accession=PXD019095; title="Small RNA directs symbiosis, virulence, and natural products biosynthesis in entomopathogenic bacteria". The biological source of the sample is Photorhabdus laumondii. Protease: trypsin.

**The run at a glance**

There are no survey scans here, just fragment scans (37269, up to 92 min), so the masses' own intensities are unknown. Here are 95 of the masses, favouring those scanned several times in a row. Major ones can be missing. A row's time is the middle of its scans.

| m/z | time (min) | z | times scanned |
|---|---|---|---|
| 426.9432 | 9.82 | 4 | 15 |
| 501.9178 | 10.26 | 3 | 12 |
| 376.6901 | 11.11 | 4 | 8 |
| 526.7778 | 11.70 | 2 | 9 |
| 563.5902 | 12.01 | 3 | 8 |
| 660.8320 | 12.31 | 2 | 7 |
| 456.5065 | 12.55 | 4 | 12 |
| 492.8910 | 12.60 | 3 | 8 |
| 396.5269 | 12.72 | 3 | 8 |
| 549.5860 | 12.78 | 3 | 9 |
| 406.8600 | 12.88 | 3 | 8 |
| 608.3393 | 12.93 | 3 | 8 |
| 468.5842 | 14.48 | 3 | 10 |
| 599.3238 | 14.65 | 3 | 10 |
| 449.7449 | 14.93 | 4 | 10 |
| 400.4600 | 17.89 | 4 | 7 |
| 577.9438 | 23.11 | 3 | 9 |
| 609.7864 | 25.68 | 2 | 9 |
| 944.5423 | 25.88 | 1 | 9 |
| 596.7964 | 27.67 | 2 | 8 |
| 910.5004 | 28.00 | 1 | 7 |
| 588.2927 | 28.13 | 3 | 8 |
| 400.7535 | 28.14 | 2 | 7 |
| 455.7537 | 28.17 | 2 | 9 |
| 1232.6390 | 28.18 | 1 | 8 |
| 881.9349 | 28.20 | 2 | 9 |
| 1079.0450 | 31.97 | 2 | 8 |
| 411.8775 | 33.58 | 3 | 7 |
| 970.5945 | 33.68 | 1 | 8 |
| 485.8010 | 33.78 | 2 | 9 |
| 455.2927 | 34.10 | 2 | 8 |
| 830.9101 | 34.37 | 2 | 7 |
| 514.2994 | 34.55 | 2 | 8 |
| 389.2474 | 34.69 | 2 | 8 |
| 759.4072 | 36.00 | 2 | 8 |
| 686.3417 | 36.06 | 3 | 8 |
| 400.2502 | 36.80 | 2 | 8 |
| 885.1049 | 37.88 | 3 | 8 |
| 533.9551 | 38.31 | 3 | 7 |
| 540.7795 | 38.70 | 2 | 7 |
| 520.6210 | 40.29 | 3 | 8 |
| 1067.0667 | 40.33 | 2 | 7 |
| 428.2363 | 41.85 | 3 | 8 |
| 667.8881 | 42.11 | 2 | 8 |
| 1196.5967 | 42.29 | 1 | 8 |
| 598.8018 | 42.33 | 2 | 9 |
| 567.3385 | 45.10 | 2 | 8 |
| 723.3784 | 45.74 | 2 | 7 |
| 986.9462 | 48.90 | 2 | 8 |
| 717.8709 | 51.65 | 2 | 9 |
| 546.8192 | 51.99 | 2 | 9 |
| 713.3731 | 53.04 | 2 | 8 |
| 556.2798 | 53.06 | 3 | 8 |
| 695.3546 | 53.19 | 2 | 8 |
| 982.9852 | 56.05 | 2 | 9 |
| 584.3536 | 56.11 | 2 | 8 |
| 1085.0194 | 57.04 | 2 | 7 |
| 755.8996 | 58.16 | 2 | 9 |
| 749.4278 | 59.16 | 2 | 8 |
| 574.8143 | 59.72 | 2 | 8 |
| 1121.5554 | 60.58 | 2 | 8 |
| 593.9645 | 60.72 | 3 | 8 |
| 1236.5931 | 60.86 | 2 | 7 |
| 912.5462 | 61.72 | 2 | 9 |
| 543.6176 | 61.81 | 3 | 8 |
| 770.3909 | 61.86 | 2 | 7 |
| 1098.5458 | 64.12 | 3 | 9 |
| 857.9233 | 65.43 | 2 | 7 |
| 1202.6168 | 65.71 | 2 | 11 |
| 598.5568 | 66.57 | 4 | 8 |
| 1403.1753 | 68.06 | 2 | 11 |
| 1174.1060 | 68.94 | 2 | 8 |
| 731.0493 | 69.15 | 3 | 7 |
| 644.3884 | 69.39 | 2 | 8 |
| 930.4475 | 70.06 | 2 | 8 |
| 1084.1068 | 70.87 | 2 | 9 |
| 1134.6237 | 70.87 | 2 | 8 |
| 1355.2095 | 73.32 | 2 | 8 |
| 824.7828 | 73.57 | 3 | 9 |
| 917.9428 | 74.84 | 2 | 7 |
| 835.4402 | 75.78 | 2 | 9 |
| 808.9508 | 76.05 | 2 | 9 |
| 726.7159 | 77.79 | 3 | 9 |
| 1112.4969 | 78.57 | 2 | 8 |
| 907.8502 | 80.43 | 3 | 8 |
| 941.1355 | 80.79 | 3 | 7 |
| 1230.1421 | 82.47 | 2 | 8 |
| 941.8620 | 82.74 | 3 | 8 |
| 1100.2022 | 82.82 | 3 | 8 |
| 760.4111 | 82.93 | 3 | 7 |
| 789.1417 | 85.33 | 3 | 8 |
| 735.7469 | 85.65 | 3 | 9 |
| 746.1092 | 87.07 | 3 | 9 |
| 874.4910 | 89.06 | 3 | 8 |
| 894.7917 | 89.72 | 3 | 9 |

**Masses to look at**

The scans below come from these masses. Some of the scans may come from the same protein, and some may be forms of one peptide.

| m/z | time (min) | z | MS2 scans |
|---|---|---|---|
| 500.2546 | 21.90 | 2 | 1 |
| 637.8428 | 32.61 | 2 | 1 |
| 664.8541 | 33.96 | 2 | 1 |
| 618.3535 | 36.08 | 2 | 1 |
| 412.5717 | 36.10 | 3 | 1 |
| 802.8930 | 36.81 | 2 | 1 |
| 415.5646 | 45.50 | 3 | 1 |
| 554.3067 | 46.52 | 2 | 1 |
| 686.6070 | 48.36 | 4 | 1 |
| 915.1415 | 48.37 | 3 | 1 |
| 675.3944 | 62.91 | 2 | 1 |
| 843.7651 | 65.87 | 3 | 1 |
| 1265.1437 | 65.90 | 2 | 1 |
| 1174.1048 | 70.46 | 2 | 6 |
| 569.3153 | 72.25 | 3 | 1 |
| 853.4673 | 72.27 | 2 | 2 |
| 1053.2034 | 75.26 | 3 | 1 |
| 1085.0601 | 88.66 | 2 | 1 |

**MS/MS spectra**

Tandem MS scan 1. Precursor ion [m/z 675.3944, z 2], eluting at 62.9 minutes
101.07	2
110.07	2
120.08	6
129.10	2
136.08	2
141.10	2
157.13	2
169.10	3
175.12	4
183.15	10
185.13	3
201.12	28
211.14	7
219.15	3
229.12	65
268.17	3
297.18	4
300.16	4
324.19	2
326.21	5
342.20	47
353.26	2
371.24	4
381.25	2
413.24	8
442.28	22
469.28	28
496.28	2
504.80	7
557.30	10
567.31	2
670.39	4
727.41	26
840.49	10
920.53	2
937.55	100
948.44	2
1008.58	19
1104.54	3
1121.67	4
Marked peaks:
175.12  y1
371.24  y3
442.28  y4
557.30  y5
670.39  y6
727.41  y7
840.49  y8
937.55  y9
469.28  y9^2
1008.58  y10
504.80  y10^2
1121.67  y11
229.12  b2
342.20  b3
413.24  b4
920.53  y9-17
496.28  y10-17^2
324.19  b3-18
201.12  a2
141.10  internal AP-28
157.13  internal LA-28
169.10  internal AP
183.15  internal PL-28
185.13  internal LA
211.14  internal PL
268.17  internal PLG
300.16  internal IDA
381.25  internal PLGI
567.31  internal PLGIDA
Top hit: DLLAPLGIDAPVR
Posterior probability: 99%
Other candidates: none close

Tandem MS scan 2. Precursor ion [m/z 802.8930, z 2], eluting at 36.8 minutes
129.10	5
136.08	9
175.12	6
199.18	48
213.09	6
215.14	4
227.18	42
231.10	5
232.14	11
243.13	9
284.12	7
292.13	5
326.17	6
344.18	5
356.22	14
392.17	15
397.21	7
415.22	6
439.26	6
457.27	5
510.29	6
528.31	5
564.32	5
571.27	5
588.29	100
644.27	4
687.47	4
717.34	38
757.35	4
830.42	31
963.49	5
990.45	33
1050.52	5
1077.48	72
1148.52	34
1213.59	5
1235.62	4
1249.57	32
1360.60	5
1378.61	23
Marked peaks:
175.12  y1
232.14  y2
392.17  y3
588.29  y5
717.34  y6
830.42  y7
990.45  y8
1077.48  y9
1148.52  y10
1249.57  y11
1378.61  y12
227.18  b2
356.22  b3
457.27  b4
571.27  y5-17
1360.60  y12-18
439.26  b4-18
510.29  b5-18
757.35  b7-18
199.18  a2
213.09  internal ET-18
215.14  internal LE-28
231.10  internal ET
243.13  internal LE
326.17  internal EPV
344.18  internal LET
415.22  internal LETA
Top hit: LLETASC(cam)LEPVC(cam)GR
Posterior probability: 99%
Other candidates: none close

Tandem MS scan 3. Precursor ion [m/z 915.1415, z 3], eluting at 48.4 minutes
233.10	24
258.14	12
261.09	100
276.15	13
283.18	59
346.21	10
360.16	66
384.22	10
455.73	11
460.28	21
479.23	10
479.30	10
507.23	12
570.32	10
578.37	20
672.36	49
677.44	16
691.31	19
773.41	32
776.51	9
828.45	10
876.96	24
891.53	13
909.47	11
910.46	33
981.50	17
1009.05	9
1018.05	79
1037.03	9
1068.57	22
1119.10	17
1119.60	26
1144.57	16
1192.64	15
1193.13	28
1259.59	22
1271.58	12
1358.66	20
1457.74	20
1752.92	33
Marked peaks:
276.15  y2
460.28  y4
672.36  y6
773.41  y7
910.46  y8
455.73  y8^2
981.50  y9
1144.57  y10
1259.59  y11
1358.66  y12
1457.74  y13
1752.92  y16
876.96  y16^2
1018.05  y19^2
1068.57  y20^2
1119.10  y21^2
1192.64  y22^2
828.45  y23^3
261.09  b2
360.16  b3
507.23  b4
258.14  y2-18
1009.05  y19-18^2
691.31  b6-18
233.10  a2
479.23  a4
909.47  precursor-17^3
283.18  internal PGK
384.22  internal TPGK
479.30  internal PGKPV
578.37  internal PGKPVV
1119.60  y21^2+i
1193.13  y22^2+i
Top hit: MEVFTTPGKPVVVVDYAHTPDALEK
Posterior probability: 99%
Other candidates: none close

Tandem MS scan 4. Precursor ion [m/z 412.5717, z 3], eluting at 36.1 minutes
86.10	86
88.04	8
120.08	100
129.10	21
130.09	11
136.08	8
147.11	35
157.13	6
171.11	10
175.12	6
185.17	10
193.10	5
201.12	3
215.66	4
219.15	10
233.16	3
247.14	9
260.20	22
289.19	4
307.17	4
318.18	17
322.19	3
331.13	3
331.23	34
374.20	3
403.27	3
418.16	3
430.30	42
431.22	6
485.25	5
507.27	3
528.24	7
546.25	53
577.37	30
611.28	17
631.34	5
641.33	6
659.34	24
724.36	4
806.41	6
Marked peaks:
147.11  y1
260.20  y2
331.23  y3
430.30  y4
215.66  y4^2
577.37  y5
289.19  y5^2
374.20  b4
431.22  b5
546.25  b6
659.34  b7
806.41  b8
129.10  y1-18
130.09  y1-17
528.24  b6-18
641.33  b7-18
631.34  a7
171.11  internal VA
219.15  internal FV-28
247.14  internal FV
318.18  internal FVA
331.13  internal SAGD
86.10  imm L/I
88.04  imm D
120.08  imm F
Top hit: KSSAGDLFVAIK
Posterior probability: 99%
Other candidates: none close

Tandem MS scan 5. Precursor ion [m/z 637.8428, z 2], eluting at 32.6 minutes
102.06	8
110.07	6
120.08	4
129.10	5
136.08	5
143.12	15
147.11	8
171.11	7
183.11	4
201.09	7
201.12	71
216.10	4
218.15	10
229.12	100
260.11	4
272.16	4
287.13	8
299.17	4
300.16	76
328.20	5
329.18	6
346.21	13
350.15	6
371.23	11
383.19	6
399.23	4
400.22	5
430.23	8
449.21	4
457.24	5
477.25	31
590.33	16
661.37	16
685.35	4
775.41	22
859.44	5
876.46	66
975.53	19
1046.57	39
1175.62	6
Marked peaks:
147.11  y1
218.15  y2
346.21  y3
477.25  y4
590.33  y5
661.37  y6
775.41  y7
876.46  y8
975.53  y9
1046.57  y10
1175.62  y11
229.12  b2
300.16  b3
399.23  b4
685.35  b7
129.10  y1-18
328.20  y3-18
329.18  y3-17
859.44  y8-17
201.12  a2
272.16  a3
371.23  a4
143.12  internal AV-28
171.11  internal AV
201.09  internal EA
216.10  internal TN
260.11  internal MQ
287.13  internal TNA
299.17  internal NAI
400.22  internal TNAI
102.06  imm E
Top hit: VEAVTNAIMQAK
Posterior probability: 99%
Other candidates: none close

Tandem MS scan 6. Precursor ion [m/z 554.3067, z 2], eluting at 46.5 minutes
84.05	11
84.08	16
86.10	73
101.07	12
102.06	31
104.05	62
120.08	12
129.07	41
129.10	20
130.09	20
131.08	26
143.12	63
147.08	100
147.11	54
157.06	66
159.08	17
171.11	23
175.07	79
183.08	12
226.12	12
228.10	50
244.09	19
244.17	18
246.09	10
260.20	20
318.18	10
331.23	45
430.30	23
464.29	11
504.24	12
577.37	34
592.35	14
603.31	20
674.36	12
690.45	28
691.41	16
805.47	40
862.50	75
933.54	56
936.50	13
Relative to scan 4, this peptide measures about 128.09 Da lighter. Recurring here: scan 4's y1, y2, y3, y4 and y5.
Marked peaks:
147.11  y1
260.20  y2
331.23  y3
430.30  y4
577.37  y5
690.45  y6
862.50  y8
933.54  y9
175.07  b2
129.10  y1-18
130.09  y1-17
157.06  b2-18
228.10  b3-18
147.08  a2
101.07  internal AG-28
129.07  internal AG
131.08  internal SA-28
143.12  internal VA-28
159.08  internal SA
171.11  internal VA
244.09  internal AGD
318.18  internal FVA
84.08  imm K-17
86.10  imm L/I
120.08  imm F
Top hit: SSAGDLFVAIK
Posterior probability: 99%
Other candidates: none close

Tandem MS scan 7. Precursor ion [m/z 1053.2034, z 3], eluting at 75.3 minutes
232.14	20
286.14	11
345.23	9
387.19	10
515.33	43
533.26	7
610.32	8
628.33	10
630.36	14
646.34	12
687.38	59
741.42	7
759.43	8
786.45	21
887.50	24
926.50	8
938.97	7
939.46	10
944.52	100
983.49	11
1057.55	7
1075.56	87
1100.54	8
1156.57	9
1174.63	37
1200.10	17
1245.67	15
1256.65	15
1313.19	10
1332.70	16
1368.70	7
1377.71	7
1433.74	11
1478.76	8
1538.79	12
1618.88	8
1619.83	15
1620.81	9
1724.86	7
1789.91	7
Marked peaks:
232.14  y2
345.23  y3
515.33  y5
630.36  y6
687.38  y7
786.45  y8
887.50  y9
944.52  y10
1075.56  y11
1174.63  y12
1245.67  y13
1332.70  y14
1433.74  y15
1789.91  y19
1100.54  y22^2
1200.10  y24^2
1256.65  y25^2
1313.19  y26^2
533.26  b5
646.34  b6
759.43  b7
1368.70  b12
1538.79  b14
1724.86  b16
926.50  y10-18
1057.55  y11-18
286.14  b3-18
387.19  b4-18
628.33  b6-18
741.42  b7-18
983.49  b19-18^2
Top hit: TTTTQLLAQWSHGLGETSAVMGTVGN(deam)GLLGR
Posterior probability: 99%
Other candidates: none close

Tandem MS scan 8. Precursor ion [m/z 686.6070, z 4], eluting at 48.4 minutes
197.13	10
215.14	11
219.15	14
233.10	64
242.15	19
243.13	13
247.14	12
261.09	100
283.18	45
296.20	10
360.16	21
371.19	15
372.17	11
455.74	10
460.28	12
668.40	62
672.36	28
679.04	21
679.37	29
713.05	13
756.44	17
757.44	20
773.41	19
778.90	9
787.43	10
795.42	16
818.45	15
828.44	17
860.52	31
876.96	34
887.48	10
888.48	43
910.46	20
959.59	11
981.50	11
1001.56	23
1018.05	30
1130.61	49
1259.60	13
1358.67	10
Same neutral mass as scan 3, in a different charge state and at about the same time. Shared peaks include scan 3's y7, y8, y8^2, y9, y11, y12, y16^2 and y19^2.
Marked peaks:
460.28  y4
672.36  y6
773.41  y7
910.46  y8
455.74  y8^2
981.50  y9
1259.60  y11
1358.67  y12
778.90  y14^2
828.44  y15^2
876.96  y16^2
1018.05  y19^2
679.04  y19^3
795.42  y22^3
261.09  b2
360.16  b3
233.10  a2
197.13  internal PV
215.14  internal LE-28
219.15  internal VF-28
243.13  internal LE
247.14  internal VF
283.18  internal PGK
296.20  internal PVV
679.37  y19^3+i
Top hit: MEVFTTPGKPVVVVDYAHTPDALEK
Posterior probability: 99%
Other candidates: none close

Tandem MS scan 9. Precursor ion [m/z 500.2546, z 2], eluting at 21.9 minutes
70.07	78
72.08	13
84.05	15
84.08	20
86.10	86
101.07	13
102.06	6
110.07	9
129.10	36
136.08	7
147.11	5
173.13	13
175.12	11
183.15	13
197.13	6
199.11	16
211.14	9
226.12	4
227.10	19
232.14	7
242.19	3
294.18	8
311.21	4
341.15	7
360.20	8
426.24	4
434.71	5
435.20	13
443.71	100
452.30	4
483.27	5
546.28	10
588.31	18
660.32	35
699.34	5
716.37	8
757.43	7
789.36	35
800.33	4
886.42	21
Marked peaks:
175.12  y1
232.14  y2
360.20  y3
546.28  y4
660.32  y5
789.36  y6
886.42  y7
443.71  y7^2
211.14  b2
434.71  y7-18^2
435.20  y7-17^2
183.15  a2
199.11  internal PE-28
227.10  internal PE
341.15  internal PEN
70.07  imm P
84.05  imm E-18
86.10  imm L/I
101.07  imm Q
102.06  imm E
Top hit: LPENWQGR
Posterior probability: 99%
Other candidates: none close

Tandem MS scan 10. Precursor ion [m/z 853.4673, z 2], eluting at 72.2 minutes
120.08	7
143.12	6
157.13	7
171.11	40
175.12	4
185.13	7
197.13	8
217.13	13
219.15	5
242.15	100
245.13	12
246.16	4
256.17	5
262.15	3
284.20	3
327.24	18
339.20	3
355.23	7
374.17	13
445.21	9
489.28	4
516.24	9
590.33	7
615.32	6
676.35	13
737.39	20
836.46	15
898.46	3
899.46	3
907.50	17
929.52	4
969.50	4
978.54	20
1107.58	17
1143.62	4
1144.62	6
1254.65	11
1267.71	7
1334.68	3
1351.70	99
Marked peaks:
175.12  y1
262.15  y2
489.28  y4
590.33  y5
737.39  y6
836.46  y7
907.50  y8
978.54  y9
1107.58  y10
1254.65  y11
1351.70  y12
676.35  y12^2
171.11  b2
242.15  b3
355.23  b4
1334.68  y12-17
143.12  a2
327.24  a4
157.13  internal AL-28
185.13  internal AL
217.13  internal PF-28
245.13  internal PF
256.17  internal AAL
374.17  internal PFE
445.21  internal PFEA
516.24  internal PFEAA
615.32  internal PFEAAV
120.08  imm F
Top hit: VAALPFEAAVFTNLSR
Posterior probability: 99%
Other candidates: none close

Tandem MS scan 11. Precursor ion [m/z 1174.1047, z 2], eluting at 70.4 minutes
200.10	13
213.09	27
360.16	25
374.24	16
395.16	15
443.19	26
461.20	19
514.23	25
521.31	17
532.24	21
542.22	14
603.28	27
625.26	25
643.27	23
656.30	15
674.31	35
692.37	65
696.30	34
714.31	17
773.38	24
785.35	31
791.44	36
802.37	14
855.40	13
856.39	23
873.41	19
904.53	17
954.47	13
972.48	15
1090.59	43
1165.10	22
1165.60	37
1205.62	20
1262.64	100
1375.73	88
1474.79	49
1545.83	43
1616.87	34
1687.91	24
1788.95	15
Marked peaks: no ion series assigned
Top hit: unassigned

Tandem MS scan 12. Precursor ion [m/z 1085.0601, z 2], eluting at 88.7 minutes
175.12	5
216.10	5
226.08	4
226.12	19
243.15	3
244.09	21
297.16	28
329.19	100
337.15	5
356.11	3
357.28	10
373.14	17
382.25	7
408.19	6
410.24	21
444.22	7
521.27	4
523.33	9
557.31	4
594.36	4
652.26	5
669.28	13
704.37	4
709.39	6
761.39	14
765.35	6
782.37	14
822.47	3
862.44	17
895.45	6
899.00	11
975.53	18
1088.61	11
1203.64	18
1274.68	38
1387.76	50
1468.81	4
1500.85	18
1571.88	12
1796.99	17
Marked peaks:
175.12  y1
329.19  y3
444.22  y4
704.37  y6
761.39  y7
862.44  y8
975.53  y9
1088.61  y10
1203.64  y11
1274.68  y12
1387.76  y13
1500.85  y14
1571.88  y15
1796.99  y17
899.00  y17^2
244.09  b2
373.14  b3
669.28  b6
782.37  b7
895.45  b8
226.08  b2-18
356.11  b3-17
652.26  b6-17
765.35  b7-17
216.10  a2
226.12  internal PQ
297.16  internal PQA
410.24  internal PQAI
523.33  internal PQAII
594.36  internal PQAIIA
Top hit: NEEPQAIIADILTGFLDPGR
Posterior probability: 99%
Other candidates: none close

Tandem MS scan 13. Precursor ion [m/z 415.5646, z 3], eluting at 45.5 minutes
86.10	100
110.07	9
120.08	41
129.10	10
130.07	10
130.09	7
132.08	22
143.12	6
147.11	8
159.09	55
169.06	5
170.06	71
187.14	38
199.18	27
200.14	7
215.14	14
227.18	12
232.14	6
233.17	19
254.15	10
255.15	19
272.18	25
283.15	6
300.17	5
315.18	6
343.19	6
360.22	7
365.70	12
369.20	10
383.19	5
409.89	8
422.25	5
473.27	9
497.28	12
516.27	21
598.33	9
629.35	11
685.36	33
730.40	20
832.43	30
Marked peaks:
147.11  y1
360.22  y3
497.28  y4
598.33  y5
685.36  y6
343.19  y6^2
832.43  y7
473.27  y8^2
300.17  b2
129.10  y1-18
130.09  y1-17
629.35  b5-18
730.40  b6-18
272.18  a2
409.89  precursor-17^3
199.18  internal LL-28
227.18  internal LL
86.10  imm L/I
110.07  imm H
120.08  imm F
159.09  imm W
Top hit: WLLFSTHNVK
Posterior probability: 99%
Other candidates: none close

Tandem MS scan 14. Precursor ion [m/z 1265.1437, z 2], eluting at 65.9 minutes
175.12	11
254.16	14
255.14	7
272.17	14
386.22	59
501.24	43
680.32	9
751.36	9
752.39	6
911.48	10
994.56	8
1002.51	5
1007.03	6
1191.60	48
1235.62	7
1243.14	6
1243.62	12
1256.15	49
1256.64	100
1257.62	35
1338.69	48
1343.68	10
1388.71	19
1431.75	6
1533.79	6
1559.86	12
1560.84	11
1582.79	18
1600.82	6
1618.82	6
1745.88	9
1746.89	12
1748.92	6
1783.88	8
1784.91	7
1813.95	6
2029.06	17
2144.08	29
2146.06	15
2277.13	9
Marked peaks:
175.12  y1
272.17  y2
386.22  y3
501.24  y4
1191.60  y10
1618.82  y14
254.16  b2
911.48  b9
1338.69  b13
1600.82  b15
2029.06  b19
2144.08  b20
255.14  y2-17
680.32  y12-18^2
1582.79  b15-18
1256.15  precursor-18^2
1256.64  precursor-17^2
Top hit: RPLMGGVAEQLADYVIVTDDNPR
Posterior probability: 90%
Other candidates: none close

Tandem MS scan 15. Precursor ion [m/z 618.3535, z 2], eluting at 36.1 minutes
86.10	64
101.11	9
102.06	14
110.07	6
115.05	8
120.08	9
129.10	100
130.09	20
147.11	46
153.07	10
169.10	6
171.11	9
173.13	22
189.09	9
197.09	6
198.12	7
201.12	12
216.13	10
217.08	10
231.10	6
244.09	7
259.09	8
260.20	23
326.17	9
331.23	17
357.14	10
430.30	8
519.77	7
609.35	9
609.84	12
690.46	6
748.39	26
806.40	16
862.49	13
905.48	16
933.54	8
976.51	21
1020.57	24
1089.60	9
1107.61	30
The same neutral mass as scan 4, in a different charge state and at about the same time. The peaks in common include that scan's b8, y1, y2, y3 and y4.
Marked peaks:
147.11  y1
260.20  y2
331.23  y3
430.30  y4
690.46  y6
933.54  y9
1020.57  y10
1107.61  y11
216.13  b2
806.40  b8
905.48  b9
976.51  b10
1089.60  b11
129.10  y1-18
130.09  y1-17
198.12  b2-18
101.11  a1
609.35  precursor-18^2
609.84  precursor-17^2
171.11  internal VA
244.09  internal AGD
86.10  imm L/I
120.08  imm F
Top hit: KSSAGDLFVAIK
Posterior probability: 99%
Other candidates: none close

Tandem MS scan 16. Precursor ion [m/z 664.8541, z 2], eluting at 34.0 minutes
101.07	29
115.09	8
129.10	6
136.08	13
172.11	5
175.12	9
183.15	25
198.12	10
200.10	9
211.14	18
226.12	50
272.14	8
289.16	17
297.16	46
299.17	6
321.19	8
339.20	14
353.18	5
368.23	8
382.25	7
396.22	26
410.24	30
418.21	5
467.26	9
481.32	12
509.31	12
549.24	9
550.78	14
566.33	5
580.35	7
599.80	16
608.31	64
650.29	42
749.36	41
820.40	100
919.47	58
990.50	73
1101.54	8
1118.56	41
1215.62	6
Marked peaks:
175.12  y1
289.16  y2
418.21  y3
549.24  y4
650.29  y5
749.36  y6
820.40  y7
919.47  y8
990.50  y9
1118.56  y10
1215.62  y11
608.31  y11^2
211.14  b2
339.20  b3
410.24  b4
509.31  b5
580.35  b6
272.14  y2-17
1101.54  y10-17
550.78  y10-18^2
599.80  y11-17^2
321.19  b3-18
183.15  a2
382.25  a4
481.32  a5
172.11  internal QA-28
198.12  internal PQ-28
200.10  internal QA
226.12  internal PQ
297.16  internal PQA
299.17  internal QAV
396.22  internal PQAV
467.26  internal PQAVA
566.33  internal PQAVAV
101.07  imm Q
Top hit: LPQAVAVTMENR
Posterior probability: 99%
Other candidates: none close

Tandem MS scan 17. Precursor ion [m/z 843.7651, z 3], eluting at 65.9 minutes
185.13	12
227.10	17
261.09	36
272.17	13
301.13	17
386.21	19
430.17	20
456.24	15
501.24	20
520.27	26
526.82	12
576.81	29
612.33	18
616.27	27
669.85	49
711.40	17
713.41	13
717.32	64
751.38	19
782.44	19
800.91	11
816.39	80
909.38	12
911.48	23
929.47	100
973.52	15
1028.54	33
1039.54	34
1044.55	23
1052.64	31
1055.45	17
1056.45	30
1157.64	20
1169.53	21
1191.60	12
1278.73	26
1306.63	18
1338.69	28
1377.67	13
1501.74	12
The same neutral mass as scan 14, at another charge and at about the same time. Recurring here: scan 14's b9, b13, y2, y3, y4 and y10.
Marked peaks:
272.17  y2
386.21  y3
501.24  y4
616.27  y5
717.32  y6
816.39  y7
929.47  y8
1028.54  y9
1191.60  y10
1306.63  y11
1377.67  y12
612.33  b6
711.40  b7
782.44  b8
911.48  b9
456.24  b9^2
1039.54  b10
520.27  b10^2
576.81  b11^2
1338.69  b13
669.85  b13^2
1501.74  b14
751.38  b14^2
800.91  b15^2
185.13  internal LA
Top hit: RPLMGGVAEQLADYVIVTDDNPR
Posterior probability: 99%
Other candidates: none close

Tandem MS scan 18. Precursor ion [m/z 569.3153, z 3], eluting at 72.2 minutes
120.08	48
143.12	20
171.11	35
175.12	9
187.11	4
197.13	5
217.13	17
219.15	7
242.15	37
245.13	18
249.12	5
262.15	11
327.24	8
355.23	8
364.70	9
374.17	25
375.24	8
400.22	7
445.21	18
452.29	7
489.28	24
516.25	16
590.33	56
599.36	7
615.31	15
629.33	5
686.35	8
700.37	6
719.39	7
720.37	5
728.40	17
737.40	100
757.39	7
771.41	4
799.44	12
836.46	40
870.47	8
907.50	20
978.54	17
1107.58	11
Same neutral mass as scan 10, at another charge and at about the same time. Shared peaks include that scan's y2, y4, y5, y6, y7, y8, y9 and y10.
Marked peaks:
175.12  y1
262.15  y2
375.24  y3
489.28  y4
590.33  y5
737.40  y6
836.46  y7
907.50  y8
978.54  y9
1107.58  y10
171.11  b2
242.15  b3
355.23  b4
452.29  b5
599.36  b6
728.40  b7
799.44  b8
870.47  b9
719.39  y6-18
720.37  y6-17
143.12  a2
327.24  a4
217.13  internal PF-28
245.13  internal PF
249.12  internal FT
374.17  internal PFE
445.21  internal PFEA
516.25  internal PFEAA
615.31  internal PFEAAV
120.08  imm F
Top hit: VAALPFEAAVFTNLSR
Posterior probability: 99%
Other candidates: none close

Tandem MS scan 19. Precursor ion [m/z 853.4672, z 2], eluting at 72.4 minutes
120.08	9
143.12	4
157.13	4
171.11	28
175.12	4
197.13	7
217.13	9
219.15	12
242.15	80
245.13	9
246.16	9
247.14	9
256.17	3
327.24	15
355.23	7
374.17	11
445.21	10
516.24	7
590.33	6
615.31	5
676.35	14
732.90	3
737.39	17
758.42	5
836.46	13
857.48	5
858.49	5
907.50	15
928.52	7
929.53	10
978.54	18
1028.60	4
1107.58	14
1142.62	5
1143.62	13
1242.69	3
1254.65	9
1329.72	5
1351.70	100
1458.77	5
The same precursor as scan 10 and at about the same time. Shared peaks include that scan's y6, y7, y8, y9, y10, y11, y12 and y12^2.
Marked peaks:
175.12  y1
590.33  y5
737.39  y6
836.46  y7
907.50  y8
978.54  y9
1107.58  y10
1254.65  y11
1351.70  y12
676.35  y12^2
732.90  y13^2
171.11  b2
242.15  b3
355.23  b4
143.12  a2
327.24  a4
217.13  internal PF-28
245.13  internal PF
256.17  internal AAL
374.17  internal PFE
445.21  internal PFEA
516.24  internal PFEAA
615.31  internal PFEAAV
120.08  imm F
Top hit: VAALPFEAAVFTNLSR
Posterior probability: 99%
Other candidates: none close
Another precursor seems to contribute: FVESVDVAVNLGIDAR/2 at m/z 852.45, with y2 246.16, b2 247.14, y7 758.42, y8 857.48, y9 928.52, y11 1142.62, b14 1458.77

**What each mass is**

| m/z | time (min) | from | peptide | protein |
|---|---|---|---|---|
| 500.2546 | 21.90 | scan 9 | LPENWQGR | murE |
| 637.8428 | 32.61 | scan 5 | VEAVTNAIMQAK | murE |
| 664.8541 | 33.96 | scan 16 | LPQAVAVTMENR | murE |
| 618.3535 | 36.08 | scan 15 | KSSAGDLFVAIK | murE |
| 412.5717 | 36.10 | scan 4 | KSSAGDLFVAIK | murE |
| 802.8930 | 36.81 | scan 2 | LLETASC(cam)LEPVC(cam)GR | murE |
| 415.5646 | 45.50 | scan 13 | WLLFSTHNVK | murE |
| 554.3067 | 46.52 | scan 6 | SSAGDLFVAIK | murE |
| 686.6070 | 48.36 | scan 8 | MEVFTTPGKPVVVVDYAHTPDALEK | murE |
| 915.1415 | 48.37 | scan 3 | MEVFTTPGKPVVVVDYAHTPDALEK | murE |
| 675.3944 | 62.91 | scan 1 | DLLAPLGIDAPVR | murE |
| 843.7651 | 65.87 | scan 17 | RPLMGGVAEQLADYVIVTDDNPR | murE |
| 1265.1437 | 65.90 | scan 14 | RPLMGGVAEQLADYVIVTDDNPR | murE |
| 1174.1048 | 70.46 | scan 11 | unassigned | - |
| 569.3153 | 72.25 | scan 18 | VAALPFEAAVFTNLSR | murE |
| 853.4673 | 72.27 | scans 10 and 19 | VAALPFEAAVFTNLSR | murE |
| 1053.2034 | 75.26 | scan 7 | TTTTQLLAQWSHGLGETSAVMGTVGN(deam)GLLGR | murE |
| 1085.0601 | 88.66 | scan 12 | NEEPQAIIADILTGFLDPGR | murE |

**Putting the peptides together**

- Scans 1, 2, 3, 4, 5, 6, 7, 8, 9, 10, 12, 13, 14, 15, 16, 17, 18 and 19: 13 peptides of UDP-N-acetylmuramoyl-L-alanyl-D-glutamate--2,6-diaminopimelate ligase (murE, Q7N142). These scans cover residues 8-20, 31-42, 121-151, 194-209, 226-235, 253-272, 329-367, 395-437 and 445-456 of its 495 residues.